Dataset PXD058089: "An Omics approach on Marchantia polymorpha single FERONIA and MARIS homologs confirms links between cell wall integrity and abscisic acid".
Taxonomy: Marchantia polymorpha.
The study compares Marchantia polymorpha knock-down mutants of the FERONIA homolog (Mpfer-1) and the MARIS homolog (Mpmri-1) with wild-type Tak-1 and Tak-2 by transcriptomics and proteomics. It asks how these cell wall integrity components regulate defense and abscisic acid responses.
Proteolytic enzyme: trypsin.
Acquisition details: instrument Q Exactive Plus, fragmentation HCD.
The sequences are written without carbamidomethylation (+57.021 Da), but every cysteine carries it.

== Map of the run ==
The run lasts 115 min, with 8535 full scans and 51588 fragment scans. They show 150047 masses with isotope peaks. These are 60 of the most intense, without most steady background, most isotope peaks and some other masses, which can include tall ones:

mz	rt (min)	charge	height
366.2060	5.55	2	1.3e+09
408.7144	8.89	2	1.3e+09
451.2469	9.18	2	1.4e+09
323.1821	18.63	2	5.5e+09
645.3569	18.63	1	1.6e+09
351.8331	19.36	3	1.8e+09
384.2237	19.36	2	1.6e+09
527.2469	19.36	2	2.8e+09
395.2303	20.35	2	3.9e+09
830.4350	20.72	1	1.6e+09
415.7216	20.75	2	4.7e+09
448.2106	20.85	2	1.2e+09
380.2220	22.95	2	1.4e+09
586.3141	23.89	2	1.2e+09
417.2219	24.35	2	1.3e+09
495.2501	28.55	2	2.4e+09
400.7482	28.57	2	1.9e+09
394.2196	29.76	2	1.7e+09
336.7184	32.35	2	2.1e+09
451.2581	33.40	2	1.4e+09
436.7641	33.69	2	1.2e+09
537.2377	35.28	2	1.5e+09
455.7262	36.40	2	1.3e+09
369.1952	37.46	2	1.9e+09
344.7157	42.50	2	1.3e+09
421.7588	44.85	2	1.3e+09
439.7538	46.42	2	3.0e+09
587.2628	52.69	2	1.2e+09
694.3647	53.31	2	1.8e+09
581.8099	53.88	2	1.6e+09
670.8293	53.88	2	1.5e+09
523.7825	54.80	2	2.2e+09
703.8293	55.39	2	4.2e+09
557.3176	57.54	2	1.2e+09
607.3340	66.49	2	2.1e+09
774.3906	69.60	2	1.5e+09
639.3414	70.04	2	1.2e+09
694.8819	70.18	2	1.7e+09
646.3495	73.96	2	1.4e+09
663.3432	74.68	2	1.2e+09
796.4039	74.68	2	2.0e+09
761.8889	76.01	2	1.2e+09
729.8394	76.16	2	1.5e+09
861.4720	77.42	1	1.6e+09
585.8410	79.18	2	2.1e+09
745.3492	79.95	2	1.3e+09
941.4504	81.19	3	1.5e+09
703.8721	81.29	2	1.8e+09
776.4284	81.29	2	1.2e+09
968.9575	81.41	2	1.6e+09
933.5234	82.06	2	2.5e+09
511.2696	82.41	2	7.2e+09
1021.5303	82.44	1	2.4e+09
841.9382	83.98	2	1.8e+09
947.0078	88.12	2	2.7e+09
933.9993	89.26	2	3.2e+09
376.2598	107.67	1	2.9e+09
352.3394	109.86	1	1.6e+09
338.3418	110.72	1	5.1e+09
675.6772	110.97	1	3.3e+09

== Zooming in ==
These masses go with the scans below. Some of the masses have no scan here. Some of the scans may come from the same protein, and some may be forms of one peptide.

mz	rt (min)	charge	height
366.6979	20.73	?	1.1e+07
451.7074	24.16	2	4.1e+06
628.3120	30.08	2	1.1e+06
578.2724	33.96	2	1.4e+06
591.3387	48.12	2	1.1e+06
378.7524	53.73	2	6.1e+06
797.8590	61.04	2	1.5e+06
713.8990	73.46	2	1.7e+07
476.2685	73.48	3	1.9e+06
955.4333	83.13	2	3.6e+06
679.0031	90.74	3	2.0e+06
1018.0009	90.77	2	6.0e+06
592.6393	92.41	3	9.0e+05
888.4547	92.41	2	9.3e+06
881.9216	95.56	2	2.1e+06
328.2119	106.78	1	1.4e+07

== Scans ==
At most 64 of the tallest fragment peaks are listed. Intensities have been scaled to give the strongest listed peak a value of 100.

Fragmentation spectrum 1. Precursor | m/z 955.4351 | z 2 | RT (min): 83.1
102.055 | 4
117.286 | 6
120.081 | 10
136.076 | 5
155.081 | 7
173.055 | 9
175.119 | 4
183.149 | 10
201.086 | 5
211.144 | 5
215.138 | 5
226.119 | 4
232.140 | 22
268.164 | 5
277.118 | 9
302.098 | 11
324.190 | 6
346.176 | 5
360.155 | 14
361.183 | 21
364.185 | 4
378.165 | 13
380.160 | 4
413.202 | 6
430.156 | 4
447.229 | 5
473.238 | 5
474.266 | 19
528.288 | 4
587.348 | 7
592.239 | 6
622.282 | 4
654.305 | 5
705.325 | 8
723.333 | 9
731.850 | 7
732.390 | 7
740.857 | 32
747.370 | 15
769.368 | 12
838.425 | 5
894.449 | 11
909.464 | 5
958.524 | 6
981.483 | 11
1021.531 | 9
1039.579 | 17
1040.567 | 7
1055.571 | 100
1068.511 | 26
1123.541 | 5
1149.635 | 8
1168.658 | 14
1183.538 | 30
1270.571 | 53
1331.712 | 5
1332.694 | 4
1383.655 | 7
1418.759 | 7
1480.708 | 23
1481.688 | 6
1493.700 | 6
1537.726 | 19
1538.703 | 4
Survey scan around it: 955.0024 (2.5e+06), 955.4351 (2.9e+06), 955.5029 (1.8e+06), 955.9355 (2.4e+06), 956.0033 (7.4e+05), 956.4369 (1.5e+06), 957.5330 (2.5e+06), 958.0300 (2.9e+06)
Potential peptides: {"GDEAGPLSDSSFCIIEGR": "99%"}
Matched peaks:
102.055 | 4 = imm(E)
117.286 | 6 = ?
120.081 | 10 = imm(F)
136.076 | 5 = ?
155.081 | 7 = internal-GP
173.055 | 9 = b2
175.119 | 4 = y1
183.149 | 10 = internal-PL-CO
201.086 | 5 = internal-EA
211.144 | 5 = internal-PL
215.138 | 5 = ?
226.119 | 4 = internal-AGP
232.140 | 22 = y2
268.164 | 5 = internal-GPL
277.118 | 9 = ?
302.098 | 11 = b3
324.190 | 6 = ?
346.176 | 5 = ?
360.155 | 14 = ?
361.183 | 21 = y3
364.185 | 4 = ?
378.165 | 13 = ?
380.160 | 4 = ?
413.202 | 6 = internal-PLSD
430.156 | 4 = b5
447.229 | 5 = ?
473.238 | 5 = ?
474.266 | 19 = y4
528.288 | 4 = ?
587.348 | 7 = y5
592.239 | 6 = ?
622.282 | 4 = b7-H2O
654.305 | 5 = ?
705.325 | 8 = ?
723.333 | 9 = ?
731.850 | 7 = y13-H2O²⁺
732.390 | 7 = ?
740.857 | 32 = y13²⁺
747.370 | 15 = ?
769.368 | 12 = y14²⁺
838.425 | 5 = ?
894.449 | 11 = y7
909.464 | 5 = ?
958.524 | 6 = ?
981.483 | 11 = y8
1021.531 | 9 = ?
1039.579 | 17 = ?
1040.567 | 7 = ?
1055.571 | 100 = ?
1068.511 | 26 = y9
1123.541 | 5 = ?
1149.635 | 8 = ?
1168.658 | 14 = ?
1183.538 | 30 = y10
1270.571 | 53 = y11
1331.712 | 5 = ?
1332.694 | 4 = ?
1383.655 | 7 = y12
1418.759 | 7 = ?
1480.708 | 23 = y13
1481.688 | 6 = ?
1493.700 | 6 = ?
1537.726 | 19 = y14
1538.703 | 4 = ?

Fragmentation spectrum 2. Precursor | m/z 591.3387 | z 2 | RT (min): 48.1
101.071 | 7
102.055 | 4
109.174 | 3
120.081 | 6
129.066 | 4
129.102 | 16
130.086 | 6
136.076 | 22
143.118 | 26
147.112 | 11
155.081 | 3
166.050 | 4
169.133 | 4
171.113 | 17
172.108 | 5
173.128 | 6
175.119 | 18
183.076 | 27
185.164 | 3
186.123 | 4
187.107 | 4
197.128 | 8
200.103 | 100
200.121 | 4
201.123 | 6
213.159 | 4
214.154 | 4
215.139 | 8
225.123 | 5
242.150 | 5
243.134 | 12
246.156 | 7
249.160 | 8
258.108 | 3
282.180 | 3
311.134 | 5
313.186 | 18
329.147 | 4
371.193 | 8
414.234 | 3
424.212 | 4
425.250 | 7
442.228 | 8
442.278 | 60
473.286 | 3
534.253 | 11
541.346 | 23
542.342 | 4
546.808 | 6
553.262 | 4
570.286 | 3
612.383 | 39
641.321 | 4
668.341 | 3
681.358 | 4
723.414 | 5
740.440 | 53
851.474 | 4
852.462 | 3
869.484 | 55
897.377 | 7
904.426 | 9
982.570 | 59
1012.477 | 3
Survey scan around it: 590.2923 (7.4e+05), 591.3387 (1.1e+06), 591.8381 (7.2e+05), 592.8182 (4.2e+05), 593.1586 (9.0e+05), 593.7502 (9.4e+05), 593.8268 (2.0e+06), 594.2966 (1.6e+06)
Potential peptides: {"AQLEQAVPVAR": "90%"}
Matched peaks:
101.071 | 7 = imm(Q)
102.055 | 4 = imm(E)
109.174 | 3 = ?
120.081 | 6 = ?
129.066 | 4 = ?
129.102 | 16 = ?
130.086 | 6 = ?
136.076 | 22 = ?
143.118 | 26 = internal-AV-CO
147.112 | 11 = ?
155.081 | 3 = ?
166.050 | 4 = ?
169.133 | 4 = internal-VP-CO
171.113 | 17 = internal-AV
172.108 | 5 = a2
173.128 | 6 = ?
175.119 | 18 = y1
183.076 | 27 = b2-NH3
185.164 | 3 = ?
186.123 | 4 = ?
187.107 | 4 = ?
197.128 | 8 = internal-VP
200.103 | 100 = b2
200.121 | 4 = ?
201.123 | 6 = ?
213.159 | 4 = ?
214.154 | 4 = internal-QL-CO
215.139 | 8 = internal-LE-CO
225.123 | 5 = internal-LE-H2O
242.150 | 5 = internal-QL
243.134 | 12 = internal-LE
246.156 | 7 = y2
249.160 | 8 = ?
258.108 | 3 = internal-EQ
282.180 | 3 = ?
311.134 | 5 = internal-EQA-H2O
313.186 | 18 = b3
329.147 | 4 = internal-EQA
371.193 | 8 = internal-QLE
414.234 | 3 = a4
424.212 | 4 = ?
425.250 | 7 = y4-NH3
442.228 | 8 = b4
442.278 | 60 = y4
473.286 | 3 = ?
534.253 | 11 = ?
541.346 | 23 = y5
542.342 | 4 = ?
546.808 | 6 = y10-H2O²⁺
553.262 | 4 = b5-NH3
570.286 | 3 = b5
612.383 | 39 = y6
641.321 | 4 = b6
668.341 | 3 = ?
681.358 | 4 = ?
723.414 | 5 = y7-NH3
740.440 | 53 = y7
851.474 | 4 = y8-H2O
852.462 | 3 = y8-NH3
869.484 | 55 = y8
897.377 | 7 = ?
904.426 | 9 = ?
982.570 | 59 = y9
1012.477 | 3 = ?

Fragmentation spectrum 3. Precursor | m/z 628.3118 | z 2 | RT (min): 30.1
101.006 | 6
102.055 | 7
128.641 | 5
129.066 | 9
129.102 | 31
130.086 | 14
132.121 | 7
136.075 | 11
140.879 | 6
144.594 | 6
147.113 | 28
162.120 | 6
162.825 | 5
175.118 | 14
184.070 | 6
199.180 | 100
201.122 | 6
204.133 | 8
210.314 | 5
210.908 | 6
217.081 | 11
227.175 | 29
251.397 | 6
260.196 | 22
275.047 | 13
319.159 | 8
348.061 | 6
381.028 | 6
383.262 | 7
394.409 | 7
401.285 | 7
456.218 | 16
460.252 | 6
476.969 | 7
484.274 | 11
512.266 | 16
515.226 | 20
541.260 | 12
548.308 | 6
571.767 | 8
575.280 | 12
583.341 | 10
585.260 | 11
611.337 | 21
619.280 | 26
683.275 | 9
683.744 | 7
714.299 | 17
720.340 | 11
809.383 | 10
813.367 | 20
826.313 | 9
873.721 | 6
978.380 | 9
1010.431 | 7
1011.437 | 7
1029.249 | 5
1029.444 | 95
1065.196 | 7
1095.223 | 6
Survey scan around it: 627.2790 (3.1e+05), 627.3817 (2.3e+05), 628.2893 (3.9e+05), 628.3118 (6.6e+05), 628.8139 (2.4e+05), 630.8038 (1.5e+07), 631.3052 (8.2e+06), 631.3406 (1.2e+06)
Potential peptides: {"LISEVEEHDGK": "99%"}
Matched peaks:
101.006 | 6 = ?
102.055 | 7 = imm(E)
128.641 | 5 = ?
129.066 | 9 = ?
129.102 | 31 = y1-H2O
130.086 | 14 = y1-NH3
132.121 | 7 = ?
136.075 | 11 = ?
140.879 | 6 = ?
144.594 | 6 = ?
147.113 | 28 = y1
162.120 | 6 = ?
162.825 | 5 = ?
175.118 | 14 = ?
184.070 | 6 = ?
199.180 | 100 = a2
201.122 | 6 = internal-IS
204.133 | 8 = y2
210.314 | 5 = ?
210.908 | 6 = ?
217.081 | 11 = internal-SE
227.175 | 29 = b2
251.397 | 6 = ?
260.196 | 22 = ?
275.047 | 13 = ?
319.159 | 8 = y3
348.061 | 6 = ?
381.028 | 6 = ?
383.262 | 7 = ?
394.409 | 7 = ?
401.285 | 7 = ?
456.218 | 16 = y4
460.252 | 6 = ?
476.969 | 7 = ?
484.274 | 11 = ?
512.266 | 16 = ?
515.226 | 20 = y9²⁺
541.260 | 12 = ?
548.308 | 6 = ?
571.767 | 8 = y10²⁺
575.280 | 12 = ?
583.341 | 10 = ?
585.260 | 11 = y5
611.337 | 21 = ?
619.280 | 26 = ?
683.275 | 9 = ?
683.744 | 7 = ?
714.299 | 17 = y6
720.340 | 11 = ?
809.383 | 10 = ?
813.367 | 20 = y7
826.313 | 9 = ?
873.721 | 6 = ?
978.380 | 9 = ?
1010.431 | 7 = ?
1011.437 | 7 = y9-H2O
1029.249 | 5 = ?
1029.444 | 95 = y9
1065.196 | 7 = ?
1095.223 | 6 = ?

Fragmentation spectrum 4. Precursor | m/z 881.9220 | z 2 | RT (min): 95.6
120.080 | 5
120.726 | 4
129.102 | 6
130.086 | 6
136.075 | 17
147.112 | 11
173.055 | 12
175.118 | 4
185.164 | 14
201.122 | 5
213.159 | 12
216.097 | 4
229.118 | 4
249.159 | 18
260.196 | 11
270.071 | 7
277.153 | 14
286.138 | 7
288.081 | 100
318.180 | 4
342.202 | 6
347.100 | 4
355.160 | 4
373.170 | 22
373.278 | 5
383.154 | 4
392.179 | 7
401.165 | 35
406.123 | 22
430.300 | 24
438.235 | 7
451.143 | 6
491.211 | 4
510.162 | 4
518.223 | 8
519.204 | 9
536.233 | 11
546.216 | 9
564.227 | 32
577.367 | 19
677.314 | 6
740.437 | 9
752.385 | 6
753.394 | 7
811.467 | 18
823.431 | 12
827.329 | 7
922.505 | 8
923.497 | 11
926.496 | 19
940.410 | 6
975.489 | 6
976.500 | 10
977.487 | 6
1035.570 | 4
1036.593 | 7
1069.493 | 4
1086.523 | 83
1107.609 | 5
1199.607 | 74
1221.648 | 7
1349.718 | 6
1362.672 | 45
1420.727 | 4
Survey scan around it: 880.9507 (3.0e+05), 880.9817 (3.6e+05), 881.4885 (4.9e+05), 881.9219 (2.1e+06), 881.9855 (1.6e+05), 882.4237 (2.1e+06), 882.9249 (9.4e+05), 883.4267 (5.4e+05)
Potential peptides: {"DGDLYICDAYFGLLK": "99%"}
Matched peaks:
120.080 | 5 = imm(F)
120.726 | 4 = ?
129.102 | 6 = y1-H2O
130.086 | 6 = y1-NH3
136.075 | 17 = imm(Y)
147.112 | 11 = y1
173.055 | 12 = b2
175.118 | 4 = ?
185.164 | 14 = ?
201.122 | 5 = internal-DL-CO
213.159 | 12 = ?
216.097 | 4 = ?
229.118 | 4 = internal-DL
249.159 | 18 = internal-LY-CO
260.196 | 11 = y2
270.071 | 7 = b3-H2O
277.153 | 14 = internal-LY
286.138 | 7 = internal-GDL
288.081 | 100 = b3
318.180 | 4 = internal-FGL
342.202 | 6 = ?
347.100 | 4 = internal-CDA
355.160 | 4 = ?
373.170 | 22 = a4
373.278 | 5 = y3
383.154 | 4 = b4-H2O
392.179 | 7 = internal-DLY
401.165 | 35 = b4
406.123 | 22 = ?
430.300 | 24 = y4
438.235 | 7 = ?
451.143 | 6 = ?
491.211 | 4 = ?
510.162 | 4 = internal-CDAY
518.223 | 8 = ?
519.204 | 9 = ?
536.233 | 11 = a5
546.216 | 9 = b5-H2O
564.227 | 32 = b5
577.367 | 19 = y5
677.314 | 6 = b6
740.437 | 9 = y6
752.385 | 6 = ?
753.394 | 7 = ?
811.467 | 18 = y7
823.431 | 12 = ?
827.329 | 7 = ?
922.505 | 8 = ?
923.497 | 11 = ?
926.496 | 19 = y8
940.410 | 6 = ?
975.489 | 6 = ?
976.500 | 10 = ?
977.487 | 6 = ?
1035.570 | 4 = ?
1036.593 | 7 = ?
1069.493 | 4 = y9-NH3
1086.523 | 83 = y9
1107.609 | 5 = ?
1199.607 | 74 = y10
1221.648 | 7 = ?
1349.718 | 6 = ?
1362.672 | 45 = y11
1420.727 | 4 = ?
Probably mixed in: VIEAGANALVAGSAVYGAK (2+, m/z 880.98): 213.16 b2 | 342.20 b3 | 438.24 y4 | 752.39 y8 | 823.43 y9

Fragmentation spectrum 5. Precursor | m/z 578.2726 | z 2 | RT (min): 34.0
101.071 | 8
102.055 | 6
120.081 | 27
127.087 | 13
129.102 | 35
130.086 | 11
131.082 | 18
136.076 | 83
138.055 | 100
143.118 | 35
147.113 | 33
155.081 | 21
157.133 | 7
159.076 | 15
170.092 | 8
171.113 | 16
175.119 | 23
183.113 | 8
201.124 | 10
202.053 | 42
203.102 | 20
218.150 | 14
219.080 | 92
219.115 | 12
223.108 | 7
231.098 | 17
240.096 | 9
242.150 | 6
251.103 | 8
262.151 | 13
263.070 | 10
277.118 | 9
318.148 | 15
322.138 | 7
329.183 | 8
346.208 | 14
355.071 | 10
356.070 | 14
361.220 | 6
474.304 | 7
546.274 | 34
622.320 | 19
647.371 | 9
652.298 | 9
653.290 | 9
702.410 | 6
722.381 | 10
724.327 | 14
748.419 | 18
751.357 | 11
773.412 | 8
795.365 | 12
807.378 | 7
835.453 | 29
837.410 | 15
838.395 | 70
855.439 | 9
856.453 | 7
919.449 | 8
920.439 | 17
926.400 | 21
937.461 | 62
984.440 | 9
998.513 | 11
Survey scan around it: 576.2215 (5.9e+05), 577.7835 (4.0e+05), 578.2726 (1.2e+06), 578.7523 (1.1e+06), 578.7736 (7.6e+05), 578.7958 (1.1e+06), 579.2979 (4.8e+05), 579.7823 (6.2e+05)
Potential peptides: {"AM[Oxidation]VSEFEQAK": "99%"}
Matched peaks:
101.071 | 8 = imm(Q)
102.055 | 6 = imm(E)
120.081 | 27 = imm(F)
127.087 | 13 = ?
129.102 | 35 = y1-H2O
130.086 | 11 = y1-NH3
131.082 | 18 = ?
136.076 | 83 = ?
138.055 | 100 = ?
143.118 | 35 = ?
147.113 | 33 = y1
155.081 | 21 = b2-CH4SO
157.133 | 7 = ?
159.076 | 15 = ?
170.092 | 8 = ?
171.113 | 16 = ?
175.119 | 23 = ?
183.113 | 8 = ?
201.124 | 10 = y2-NH3
202.053 | 42 = ?
203.102 | 20 = ?
218.150 | 14 = y2
219.080 | 92 = b2
219.115 | 12 = ?
223.108 | 7 = ?
231.098 | 17 = ?
240.096 | 9 = ?
242.150 | 6 = ?
251.103 | 8 = ?
262.151 | 13 = ?
263.070 | 10 = ?
277.118 | 9 = ?
318.148 | 15 = b3
322.138 | 7 = ?
329.183 | 8 = y3-NH3
346.208 | 14 = y3
355.071 | 10 = ?
356.070 | 14 = ?
361.220 | 6 = ?
474.304 | 7 = ?
546.274 | 34 = prec-CH4SO²⁺
622.320 | 19 = y5
647.371 | 9 = ?
652.298 | 9 = ?
653.290 | 9 = ?
702.410 | 6 = ?
722.381 | 10 = ?
724.327 | 14 = ?
748.419 | 18 = ?
751.357 | 11 = y6
773.412 | 8 = ?
795.365 | 12 = ?
807.378 | 7 = ?
835.453 | 29 = ?
837.410 | 15 = ?
838.395 | 70 = y7
855.439 | 9 = ?
856.453 | 7 = ?
919.449 | 8 = y8-H2O
920.439 | 17 = y8-NH3
926.400 | 21 = ?
937.461 | 62 = y8
984.440 | 9 = ?
998.513 | 11 = ?
Probably mixed in: SAYSTSVSGVAK (2+, m/z 578.80): 159.08 b2 | 322.14 b3 | 647.37 y7 | 748.42 y8 | 835.45 y9 | 998.51 y10

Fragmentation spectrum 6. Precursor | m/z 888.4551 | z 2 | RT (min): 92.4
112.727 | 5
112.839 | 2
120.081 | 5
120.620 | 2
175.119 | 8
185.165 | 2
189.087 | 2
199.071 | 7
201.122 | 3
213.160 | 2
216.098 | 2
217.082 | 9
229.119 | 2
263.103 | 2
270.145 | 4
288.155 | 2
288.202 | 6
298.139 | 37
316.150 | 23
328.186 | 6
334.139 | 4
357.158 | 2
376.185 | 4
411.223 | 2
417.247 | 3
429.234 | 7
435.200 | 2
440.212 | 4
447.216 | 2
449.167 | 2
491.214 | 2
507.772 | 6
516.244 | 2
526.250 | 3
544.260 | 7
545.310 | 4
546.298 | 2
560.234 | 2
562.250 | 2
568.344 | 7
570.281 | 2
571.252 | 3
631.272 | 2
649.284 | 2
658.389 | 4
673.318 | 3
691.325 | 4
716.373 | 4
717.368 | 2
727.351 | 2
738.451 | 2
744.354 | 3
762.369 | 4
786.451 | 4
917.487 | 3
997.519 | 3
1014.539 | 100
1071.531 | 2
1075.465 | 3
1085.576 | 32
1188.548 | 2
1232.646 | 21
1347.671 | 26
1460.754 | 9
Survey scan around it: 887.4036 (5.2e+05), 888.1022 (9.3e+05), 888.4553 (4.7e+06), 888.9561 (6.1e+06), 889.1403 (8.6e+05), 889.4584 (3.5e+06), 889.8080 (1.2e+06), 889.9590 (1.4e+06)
Potential peptides: {"DTVLDFAPMQLQEIR": "99%"}
Matched peaks:
112.727 | 5 = ?
112.839 | 2 = ?
120.081 | 5 = imm(F)
120.620 | 2 = ?
175.119 | 8 = y1
185.165 | 2 = internal-VL-CO
189.087 | 2 = a2
199.071 | 7 = b2-H2O
201.122 | 3 = internal-TV
213.160 | 2 = internal-VL
216.098 | 2 = ?
217.082 | 9 = b2
229.119 | 2 = internal-LD
263.103 | 2 = internal-DF
270.145 | 4 = ?
288.155 | 2 = a3
288.202 | 6 = y2
298.139 | 37 = b3-H2O
316.150 | 23 = b3
328.186 | 6 = internal-VLD
334.139 | 4 = internal-DFA
357.158 | 2 = internal-PMQ
376.185 | 4 = internal-LDF
411.223 | 2 = b4-H2O
417.247 | 3 = y3
429.234 | 7 = b4
435.200 | 2 = ?
440.212 | 4 = ?
447.216 | 2 = ?
449.167 | 2 = ?
491.214 | 2 = ?
507.772 | 6 = y8²⁺
516.244 | 2 = ?
526.250 | 3 = b5-H2O
544.260 | 7 = b5
545.310 | 4 = y4
546.298 | 2 = ?
560.234 | 2 = ?
562.250 | 2 = ?
568.344 | 7 = ?
570.281 | 2 = ?
571.252 | 3 = ?
631.272 | 2 = ?
649.284 | 2 = ?
658.389 | 4 = y5
673.318 | 3 = b6-H2O
691.325 | 4 = b6
716.373 | 4 = ?
717.368 | 2 = ?
727.351 | 2 = ?
738.451 | 2 = ?
744.354 | 3 = b7-H2O
762.369 | 4 = b7
786.451 | 4 = y6
917.487 | 3 = y7
997.519 | 3 = y8-NH3
1014.539 | 100 = y8
1071.531 | 2 = ?
1075.465 | 3 = ?
1085.576 | 32 = y9
1188.548 | 2 = ?
1232.646 | 21 = y10
1347.671 | 26 = y11
1460.754 | 9 = y12

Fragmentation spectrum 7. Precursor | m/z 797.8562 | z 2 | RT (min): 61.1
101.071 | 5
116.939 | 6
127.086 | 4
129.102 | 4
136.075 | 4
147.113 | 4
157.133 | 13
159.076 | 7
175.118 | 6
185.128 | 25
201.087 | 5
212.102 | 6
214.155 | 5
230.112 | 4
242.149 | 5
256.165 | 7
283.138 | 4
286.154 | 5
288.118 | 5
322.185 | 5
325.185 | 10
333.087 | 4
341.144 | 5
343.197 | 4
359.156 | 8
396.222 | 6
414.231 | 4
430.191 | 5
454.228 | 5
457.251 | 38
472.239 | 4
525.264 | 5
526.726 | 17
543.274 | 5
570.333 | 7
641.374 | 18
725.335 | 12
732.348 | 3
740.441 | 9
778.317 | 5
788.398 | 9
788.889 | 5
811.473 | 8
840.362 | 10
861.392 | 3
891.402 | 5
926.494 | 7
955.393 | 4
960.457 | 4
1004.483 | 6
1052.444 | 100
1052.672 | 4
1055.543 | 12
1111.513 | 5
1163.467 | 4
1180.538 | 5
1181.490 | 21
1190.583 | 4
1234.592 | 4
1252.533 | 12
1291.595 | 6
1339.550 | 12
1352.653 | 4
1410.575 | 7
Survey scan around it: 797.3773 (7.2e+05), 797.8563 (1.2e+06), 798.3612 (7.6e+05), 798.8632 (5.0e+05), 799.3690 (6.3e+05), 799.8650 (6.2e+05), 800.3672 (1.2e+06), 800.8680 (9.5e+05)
Potential peptides: {"ALASAEPDDGCSVFR": "90%"}
Matched peaks:
101.071 | 5 = ?
116.939 | 6 = ?
127.086 | 4 = ?
129.102 | 4 = ?
136.075 | 4 = ?
147.113 | 4 = ?
157.133 | 13 = a2
159.076 | 7 = internal-AS
175.118 | 6 = y1
185.128 | 25 = b2
201.087 | 5 = internal-AE
212.102 | 6 = internal-ASA-H2O
214.155 | 5 = ?
230.112 | 4 = internal-ASA
242.149 | 5 = ?
256.165 | 7 = b3
283.138 | 4 = ?
286.154 | 5 = ?
288.118 | 5 = internal-SAE
322.185 | 5 = y2
325.185 | 10 = b4-H2O
333.087 | 4 = internal-DGC
341.144 | 5 = ?
343.197 | 4 = b4
359.156 | 8 = internal-ASAE
396.222 | 6 = b5-H2O
414.231 | 4 = b5
430.191 | 5 = ?
454.228 | 5 = ?
457.251 | 38 = ?
472.239 | 4 = ?
525.264 | 5 = b6-H2O
526.726 | 17 = y9²⁺
543.274 | 5 = b6
570.333 | 7 = ?
641.374 | 18 = ?
725.335 | 12 = y6
732.348 | 3 = ?
740.441 | 9 = ?
778.317 | 5 = ?
788.398 | 9 = ?
788.889 | 5 = ?
811.473 | 8 = ?
840.362 | 10 = y7
861.392 | 3 = ?
891.402 | 5 = ?
926.494 | 7 = ?
955.393 | 4 = y8
960.457 | 4 = ?
1004.483 | 6 = ?
1052.444 | 100 = y9
1052.672 | 4 = ?
1055.543 | 12 = ?
1111.513 | 5 = ?
1163.467 | 4 = y10-H2O
1180.538 | 5 = ?
1181.490 | 21 = y10
1190.583 | 4 = ?
1234.592 | 4 = ?
1252.533 | 12 = y11
1291.595 | 6 = ?
1339.550 | 12 = y12
1352.653 | 4 = ?
1410.575 | 7 = y13

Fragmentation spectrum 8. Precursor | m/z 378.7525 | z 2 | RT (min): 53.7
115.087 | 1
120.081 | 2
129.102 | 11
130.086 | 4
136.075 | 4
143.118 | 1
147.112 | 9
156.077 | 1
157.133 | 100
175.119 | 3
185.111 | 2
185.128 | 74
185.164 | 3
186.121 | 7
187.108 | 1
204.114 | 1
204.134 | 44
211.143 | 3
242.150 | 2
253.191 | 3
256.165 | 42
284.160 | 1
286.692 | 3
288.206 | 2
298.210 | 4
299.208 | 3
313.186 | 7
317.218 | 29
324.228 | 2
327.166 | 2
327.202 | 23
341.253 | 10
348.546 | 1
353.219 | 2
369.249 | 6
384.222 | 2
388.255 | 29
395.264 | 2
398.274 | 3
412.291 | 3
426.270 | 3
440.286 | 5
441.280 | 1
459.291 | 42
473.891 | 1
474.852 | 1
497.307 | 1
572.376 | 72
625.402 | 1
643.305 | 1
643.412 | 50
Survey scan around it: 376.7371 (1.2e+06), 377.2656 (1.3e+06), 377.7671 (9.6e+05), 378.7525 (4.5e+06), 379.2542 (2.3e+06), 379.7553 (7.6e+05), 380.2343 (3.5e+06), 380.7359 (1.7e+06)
Potential peptides: {"LALAAIGK": "99%"}
Matched peaks:
115.087 | 1 = ?
120.081 | 2 = ?
129.102 | 11 = y1-H2O
130.086 | 4 = y1-NH3
136.075 | 4 = ?
143.118 | 1 = ?
147.112 | 9 = y1
156.077 | 1 = ?
157.133 | 100 = a2
175.119 | 3 = ?
185.111 | 2 = ?
185.128 | 74 = b2
185.164 | 3 = ?
186.121 | 7 = y2-H2O
187.108 | 1 = y2-NH3
204.114 | 1 = ?
204.134 | 44 = y2
211.143 | 3 = ?
242.150 | 2 = internal-AIG
253.191 | 3 = ?
256.165 | 42 = internal-ALA
284.160 | 1 = ?
286.692 | 3 = y6²⁺
288.206 | 2 = ?
298.210 | 4 = b3
299.208 | 3 = y3-H2O
313.186 | 7 = internal-AAIG
317.218 | 29 = y3
324.228 | 2 = ?
327.166 | 2 = ?
327.202 | 23 = internal-ALAA
341.253 | 10 = a4
348.546 | 1 = ?
353.219 | 2 = ?
369.249 | 6 = b4
384.222 | 2 = ?
388.255 | 29 = y4
395.264 | 2 = ?
398.274 | 3 = ?
412.291 | 3 = a5
426.270 | 3 = ?
440.286 | 5 = b5
441.280 | 1 = ?
459.291 | 42 = y5
473.891 | 1 = ?
474.852 | 1 = ?
497.307 | 1 = ?
572.376 | 72 = y6
625.402 | 1 = ?
643.305 | 1 = ?
643.412 | 50 = y7

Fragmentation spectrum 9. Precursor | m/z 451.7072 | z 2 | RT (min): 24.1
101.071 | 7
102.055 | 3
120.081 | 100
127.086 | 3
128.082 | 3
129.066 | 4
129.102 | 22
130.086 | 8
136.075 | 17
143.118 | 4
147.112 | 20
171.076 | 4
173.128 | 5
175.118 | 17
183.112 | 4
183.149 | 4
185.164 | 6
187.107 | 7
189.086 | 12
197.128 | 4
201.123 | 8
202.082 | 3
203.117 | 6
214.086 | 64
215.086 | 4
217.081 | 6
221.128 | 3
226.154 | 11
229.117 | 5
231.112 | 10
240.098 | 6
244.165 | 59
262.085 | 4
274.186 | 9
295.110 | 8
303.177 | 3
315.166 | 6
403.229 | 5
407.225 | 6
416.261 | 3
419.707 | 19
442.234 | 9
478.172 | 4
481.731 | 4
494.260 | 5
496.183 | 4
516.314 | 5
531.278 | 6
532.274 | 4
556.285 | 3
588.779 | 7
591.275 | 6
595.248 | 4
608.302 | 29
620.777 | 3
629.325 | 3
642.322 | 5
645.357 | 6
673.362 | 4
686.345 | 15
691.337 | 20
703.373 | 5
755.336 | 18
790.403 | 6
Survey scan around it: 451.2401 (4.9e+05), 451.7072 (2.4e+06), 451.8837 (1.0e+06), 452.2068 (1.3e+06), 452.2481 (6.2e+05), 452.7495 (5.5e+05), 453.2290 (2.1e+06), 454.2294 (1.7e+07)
Potential peptides: {"FM[Oxidation]NSYPK": "99%"}
Matched peaks:
101.071 | 7 = ?
102.055 | 3 = ?
120.081 | 100 = imm(F)
127.086 | 3 = ?
128.082 | 3 = ?
129.066 | 4 = ?
129.102 | 22 = y1-H2O
130.086 | 8 = y1-NH3
136.075 | 17 = imm(Y)
143.118 | 4 = ?
147.112 | 20 = y1
171.076 | 4 = ?
173.128 | 5 = ?
175.118 | 17 = ?
183.112 | 4 = ?
183.149 | 4 = ?
185.164 | 6 = ?
187.107 | 7 = ?
189.086 | 12 = ?
197.128 | 4 = ?
201.123 | 8 = ?
202.082 | 3 = internal-NS
203.117 | 6 = ?
214.086 | 64 = ?
215.086 | 4 = ?
217.081 | 6 = ?
221.128 | 3 = ?
226.154 | 11 = y2-H2O
229.117 | 5 = ?
231.112 | 10 = b2-CH4SO
240.098 | 6 = ?
244.165 | 59 = y2
262.085 | 4 = internal-M[Oxidation]N
274.186 | 9 = ?
295.110 | 8 = b2
303.177 | 3 = ?
315.166 | 6 = ?
403.229 | 5 = ?
407.225 | 6 = y3
416.261 | 3 = ?
419.707 | 19 = prec-CH4SO²⁺
442.234 | 9 = ?
478.172 | 4 = b4-H2O
481.731 | 4 = ?
494.260 | 5 = y4
496.183 | 4 = b4
516.314 | 5 = ?
531.278 | 6 = ?
532.274 | 4 = ?
556.285 | 3 = ?
588.779 | 7 = ?
591.275 | 6 = y5-NH3
595.248 | 4 = b5-CH4SO
608.302 | 29 = y5
620.777 | 3 = ?
629.325 | 3 = ?
642.322 | 5 = ?
645.357 | 6 = ?
673.362 | 4 = ?
686.345 | 15 = ?
691.337 | 20 = y6-CH4SO
703.373 | 5 = ?
755.336 | 18 = y6
790.403 | 6 = ?

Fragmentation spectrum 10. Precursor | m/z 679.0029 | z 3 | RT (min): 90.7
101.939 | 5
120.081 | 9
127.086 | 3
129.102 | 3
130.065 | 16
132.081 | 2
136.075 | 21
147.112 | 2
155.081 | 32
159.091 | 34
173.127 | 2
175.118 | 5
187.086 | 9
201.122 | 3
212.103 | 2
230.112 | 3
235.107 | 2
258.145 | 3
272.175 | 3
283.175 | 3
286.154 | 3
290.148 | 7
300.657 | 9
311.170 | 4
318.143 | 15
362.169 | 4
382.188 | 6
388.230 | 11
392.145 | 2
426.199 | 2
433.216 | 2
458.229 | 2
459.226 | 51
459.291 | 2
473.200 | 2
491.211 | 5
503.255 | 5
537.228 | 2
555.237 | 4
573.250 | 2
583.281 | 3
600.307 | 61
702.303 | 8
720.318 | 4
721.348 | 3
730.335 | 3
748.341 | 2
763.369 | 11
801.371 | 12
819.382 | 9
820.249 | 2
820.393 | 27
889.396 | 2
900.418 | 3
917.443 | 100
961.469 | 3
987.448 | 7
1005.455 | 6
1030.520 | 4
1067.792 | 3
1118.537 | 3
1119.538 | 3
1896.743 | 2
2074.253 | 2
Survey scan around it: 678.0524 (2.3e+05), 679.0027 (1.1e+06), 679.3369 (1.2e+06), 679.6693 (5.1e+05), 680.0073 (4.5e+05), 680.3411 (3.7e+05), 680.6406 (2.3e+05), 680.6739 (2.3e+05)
Potential peptides: {"AGTVEDFVWLPGYPDNVR": "99%"}
Matched peaks:
101.939 | 5 = ?
120.081 | 9 = imm(F)
127.086 | 3 = internal-PG-CO
129.102 | 3 = ?
130.065 | 16 = ?
132.081 | 2 = ?
136.075 | 21 = imm(Y)
147.112 | 2 = ?
155.081 | 32 = internal-PG
159.091 | 34 = imm(W)
173.127 | 2 = internal-TV-CO
175.118 | 5 = y1
187.086 | 9 = ?
201.122 | 3 = internal-TV
212.103 | 2 = b3-H2O
230.112 | 3 = b3
235.107 | 2 = ?
258.145 | 3 = internal-GTV
272.175 | 3 = ?
283.175 | 3 = ?
286.154 | 3 = internal-VW
290.148 | 7 = ?
300.657 | 9 = y5²⁺
311.170 | 4 = b4-H2O
318.143 | 15 = internal-PGY
362.169 | 4 = internal-DFV
382.188 | 6 = y6²⁺
388.230 | 11 = y3
392.145 | 2 = internal-EDF
426.199 | 2 = internal-PDNV
433.216 | 2 = ?
458.229 | 2 = ?
459.226 | 51 = y8²⁺
459.291 | 2 = ?
473.200 | 2 = ?
491.211 | 5 = internal-VEDF
503.255 | 5 = y4
537.228 | 2 = ?
555.237 | 4 = b6-H2O
573.250 | 2 = b6
583.281 | 3 = y5-NH3
600.307 | 61 = y5
702.303 | 8 = b7-H2O
720.318 | 4 = b7
721.348 | 3 = ?
730.335 | 3 = ?
748.341 | 2 = ?
763.369 | 11 = y6
801.371 | 12 = b8-H2O
819.382 | 9 = b8
820.249 | 2 = ?
820.393 | 27 = y7
889.396 | 2 = ?
900.418 | 3 = y8-NH3
917.443 | 100 = y8
961.469 | 3 = ?
987.448 | 7 = b9-H2O
1005.455 | 6 = b9
1030.520 | 4 = y9
1067.792 | 3 = ?
1118.537 | 3 = b10
1119.538 | 3 = b10 13C
1896.743 | 2 = ?
2074.253 | 2 = ?

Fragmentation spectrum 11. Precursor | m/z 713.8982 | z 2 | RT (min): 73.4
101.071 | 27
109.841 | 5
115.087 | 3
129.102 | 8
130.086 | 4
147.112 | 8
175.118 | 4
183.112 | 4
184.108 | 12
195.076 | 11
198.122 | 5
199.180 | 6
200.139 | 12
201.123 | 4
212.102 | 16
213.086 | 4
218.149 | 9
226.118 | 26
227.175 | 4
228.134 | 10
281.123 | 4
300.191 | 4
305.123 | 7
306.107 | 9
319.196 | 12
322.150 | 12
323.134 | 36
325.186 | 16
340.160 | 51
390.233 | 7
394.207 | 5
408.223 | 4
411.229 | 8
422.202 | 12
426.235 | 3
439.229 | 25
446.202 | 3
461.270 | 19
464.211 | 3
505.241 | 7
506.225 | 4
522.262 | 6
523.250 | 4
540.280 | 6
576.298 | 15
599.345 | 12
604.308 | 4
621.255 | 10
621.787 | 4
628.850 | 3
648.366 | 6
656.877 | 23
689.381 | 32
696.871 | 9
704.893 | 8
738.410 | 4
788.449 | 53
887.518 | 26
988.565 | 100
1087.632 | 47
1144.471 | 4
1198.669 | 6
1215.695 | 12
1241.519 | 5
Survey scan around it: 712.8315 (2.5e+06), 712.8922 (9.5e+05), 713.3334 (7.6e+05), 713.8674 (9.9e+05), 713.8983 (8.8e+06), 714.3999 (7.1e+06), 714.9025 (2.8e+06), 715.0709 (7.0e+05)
Potential peptides: {"NPQVTVVLDAATAK": "99%"}
Matched peaks:
101.071 | 27 = imm(Q)
109.841 | 5 = ?
115.087 | 3 = ?
129.102 | 8 = y1-H2O
130.086 | 4 = y1-NH3
147.112 | 8 = y1
175.118 | 4 = ?
183.112 | 4 = ?
184.108 | 12 = a2
195.076 | 11 = b2-NH3
198.122 | 5 = internal-PQ-CO
199.180 | 6 = ?
200.139 | 12 = y2-H2O
201.123 | 4 = y2-NH3
212.102 | 16 = b2
213.086 | 4 = ?
218.149 | 9 = y2
226.118 | 26 = internal-PQ
227.175 | 4 = ?
228.134 | 10 = internal-QV
281.123 | 4 = ?
300.191 | 4 = internal-VTV
305.123 | 7 = ?
306.107 | 9 = ?
319.196 | 12 = y3
322.150 | 12 = b3-H2O
323.134 | 36 = b3-NH3
325.186 | 16 = internal-PQV
340.160 | 51 = b3
390.233 | 7 = y4
394.207 | 5 = ?
408.223 | 4 = ?
411.229 | 8 = ?
422.202 | 12 = b4-NH3
426.235 | 3 = internal-PQVT
439.229 | 25 = b4
446.202 | 3 = ?
461.270 | 19 = y5
464.211 | 3 = ?
505.241 | 7 = ?
506.225 | 4 = ?
522.262 | 6 = b5-H2O
523.250 | 4 = b5-NH3
540.280 | 6 = b5
576.298 | 15 = y6
599.345 | 12 = y12-H2O²⁺
604.308 | 4 = ?
621.255 | 10 = ?
621.787 | 4 = ?
628.850 | 3 = ?
648.366 | 6 = y13-NH3²⁺
656.877 | 23 = y13²⁺
689.381 | 32 = y7
696.871 | 9 = ?
704.893 | 8 = prec-H2O²⁺
738.410 | 4 = b7
788.449 | 53 = y8
887.518 | 26 = y9
988.565 | 100 = y10
1087.632 | 47 = y11
1144.471 | 4 = ?
1198.669 | 6 = y12-NH3
1215.695 | 12 = y12
1241.519 | 5 = ?

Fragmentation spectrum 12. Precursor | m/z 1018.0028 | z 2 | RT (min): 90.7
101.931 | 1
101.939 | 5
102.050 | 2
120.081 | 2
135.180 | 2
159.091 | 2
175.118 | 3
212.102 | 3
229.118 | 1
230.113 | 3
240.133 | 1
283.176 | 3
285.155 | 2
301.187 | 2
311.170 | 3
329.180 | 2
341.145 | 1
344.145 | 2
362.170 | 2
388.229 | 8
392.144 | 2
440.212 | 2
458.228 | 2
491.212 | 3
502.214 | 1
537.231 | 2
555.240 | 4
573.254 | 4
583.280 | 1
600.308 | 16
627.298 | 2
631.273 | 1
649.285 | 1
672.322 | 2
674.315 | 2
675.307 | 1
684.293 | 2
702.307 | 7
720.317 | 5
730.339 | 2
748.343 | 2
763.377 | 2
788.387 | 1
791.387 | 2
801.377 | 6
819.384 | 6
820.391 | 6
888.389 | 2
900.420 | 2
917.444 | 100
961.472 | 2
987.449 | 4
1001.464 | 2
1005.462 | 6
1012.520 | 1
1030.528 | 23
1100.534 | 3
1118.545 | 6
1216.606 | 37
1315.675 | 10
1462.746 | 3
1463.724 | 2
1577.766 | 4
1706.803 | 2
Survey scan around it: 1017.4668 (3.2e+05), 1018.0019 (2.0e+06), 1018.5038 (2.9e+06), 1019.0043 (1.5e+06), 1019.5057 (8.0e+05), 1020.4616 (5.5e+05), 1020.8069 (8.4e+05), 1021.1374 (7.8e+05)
Same neutral mass as scan 10, at another charge and at about the same time. The peaks in common include that scan's b10, y1, y3, y5, y6, y7, y8 and y9.
Potential peptides: {"AGTVEDFVWLPGYPDNVR": "99%"}
Matched peaks:
101.931 | 1 = ?
101.939 | 5 = ?
102.050 | 2 = ?
120.081 | 2 = imm(F)
135.180 | 2 = ?
159.091 | 2 = imm(W)
175.118 | 3 = y1
212.102 | 3 = b3-H2O
229.118 | 1 = internal-VE
230.113 | 3 = b3
240.133 | 1 = ?
283.176 | 3 = ?
285.155 | 2 = ?
301.187 | 2 = a4
311.170 | 3 = b4-H2O
329.180 | 2 = b4
341.145 | 1 = ?
344.145 | 2 = internal-VED
362.170 | 2 = internal-DFV
388.229 | 8 = y3
392.144 | 2 = internal-EDF
440.212 | 2 = b5-H2O
458.228 | 2 = ?
491.212 | 3 = internal-VEDF
502.214 | 1 = ?
537.231 | 2 = ?
555.240 | 4 = b6-H2O
573.254 | 4 = b6
583.280 | 1 = y5-NH3
600.308 | 16 = y5
627.298 | 2 = ?
631.273 | 1 = ?
649.285 | 1 = ?
672.322 | 2 = ?
674.315 | 2 = ?
675.307 | 1 = ?
684.293 | 2 = ?
702.307 | 7 = b7-H2O
720.317 | 5 = b7
730.339 | 2 = ?
748.343 | 2 = ?
763.377 | 2 = y6
788.387 | 1 = ?
791.387 | 2 = a8
801.377 | 6 = b8-H2O
819.384 | 6 = b8
820.391 | 6 = y7
888.389 | 2 = ?
900.420 | 2 = y8-NH3
917.444 | 100 = y8
961.472 | 2 = ?
987.449 | 4 = b9-H2O
1001.464 | 2 = ?
1005.462 | 6 = b9
1012.520 | 1 = y9-H2O
1030.528 | 23 = y9
1100.534 | 3 = b10-H2O
1118.545 | 6 = b10
1216.606 | 37 = y10
1315.675 | 10 = y11
1462.746 | 3 = y12
1463.724 | 2 = ?
1577.766 | 4 = y13
1706.803 | 2 = y14

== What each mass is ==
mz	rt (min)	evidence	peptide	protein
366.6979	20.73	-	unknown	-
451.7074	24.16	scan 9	FM[Oxidation]NSYPK	Strictosidine synthase conserved region domain-containing protein (A0A176WIK1)
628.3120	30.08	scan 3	LISEVEEHDGK	Strictosidine synthase conserved region domain-containing protein (A0A176WIK1)
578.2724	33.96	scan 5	AM[Oxidation]VSEFEQAK	Phenylalanine ammonia-lyase (A0AAF6B8B3)
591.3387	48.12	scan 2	AQLEQAVPVAR	Phenylalanine ammonia-lyase (A0AAF6B8B3)
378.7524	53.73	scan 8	LALAAIGK	Phenylalanine ammonia-lyase (A0AAF6B8B3)
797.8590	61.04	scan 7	ALASAEPDDGCSVFR	Phenylalanine ammonia-lyase (A0AAF6B8B3)
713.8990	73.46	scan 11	NPQVTVVLDAATAK	Phenylalanine ammonia-lyase (A0AAF6B8B3)
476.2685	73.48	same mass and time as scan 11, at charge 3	NPQVTVVLDAATAK	Phenylalanine ammonia-lyase (A0AAF6B8B3)
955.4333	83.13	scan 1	GDEAGPLSDSSFCIIEGR	Uncharacterized protein (A0A176WQ40)
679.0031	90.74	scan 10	AGTVEDFVWLPGYPDNVR	Strictosidine synthase conserved region domain-containing protein (A0A176WIK1)
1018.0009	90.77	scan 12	AGTVEDFVWLPGYPDNVR	Strictosidine synthase conserved region domain-containing protein (A0A176WIK1)
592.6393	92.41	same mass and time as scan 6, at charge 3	DTVLDFAPMQLQEIR	Uncharacterized protein (A0A176WQ40)
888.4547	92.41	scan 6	DTVLDFAPMQLQEIR	Uncharacterized protein (A0A176WQ40)
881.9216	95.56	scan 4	DGDLYICDAYFGLLK	Strictosidine synthase conserved region domain-containing protein (A0A176WIK1)
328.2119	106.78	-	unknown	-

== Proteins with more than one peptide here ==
- Scans 1 and 6: 2 peptides of Uncharacterized protein (AXG93_1162s1140, A0A176WQ40). These scans cover residues 139-171 of its 421 residues.
- Scans 2, 5, 7, 8 and 11: 5 peptides of Phenylalanine ammonia-lyase (Mp_4g10060, A0AAF6B8B3). These scans cover residues 63-72, 92-105, 428-435, 615-629 and 640-650 of its 731 residues.
- Scans 3, 4, 9, 10 and 12: 4 peptides of Strictosidine synthase conserved region domain-containing protein (AXG93_2772s1150, A0A176WIK1). These scans cover residues 243-257, 370-387, 408-414 and 464-474 of its 491 residues.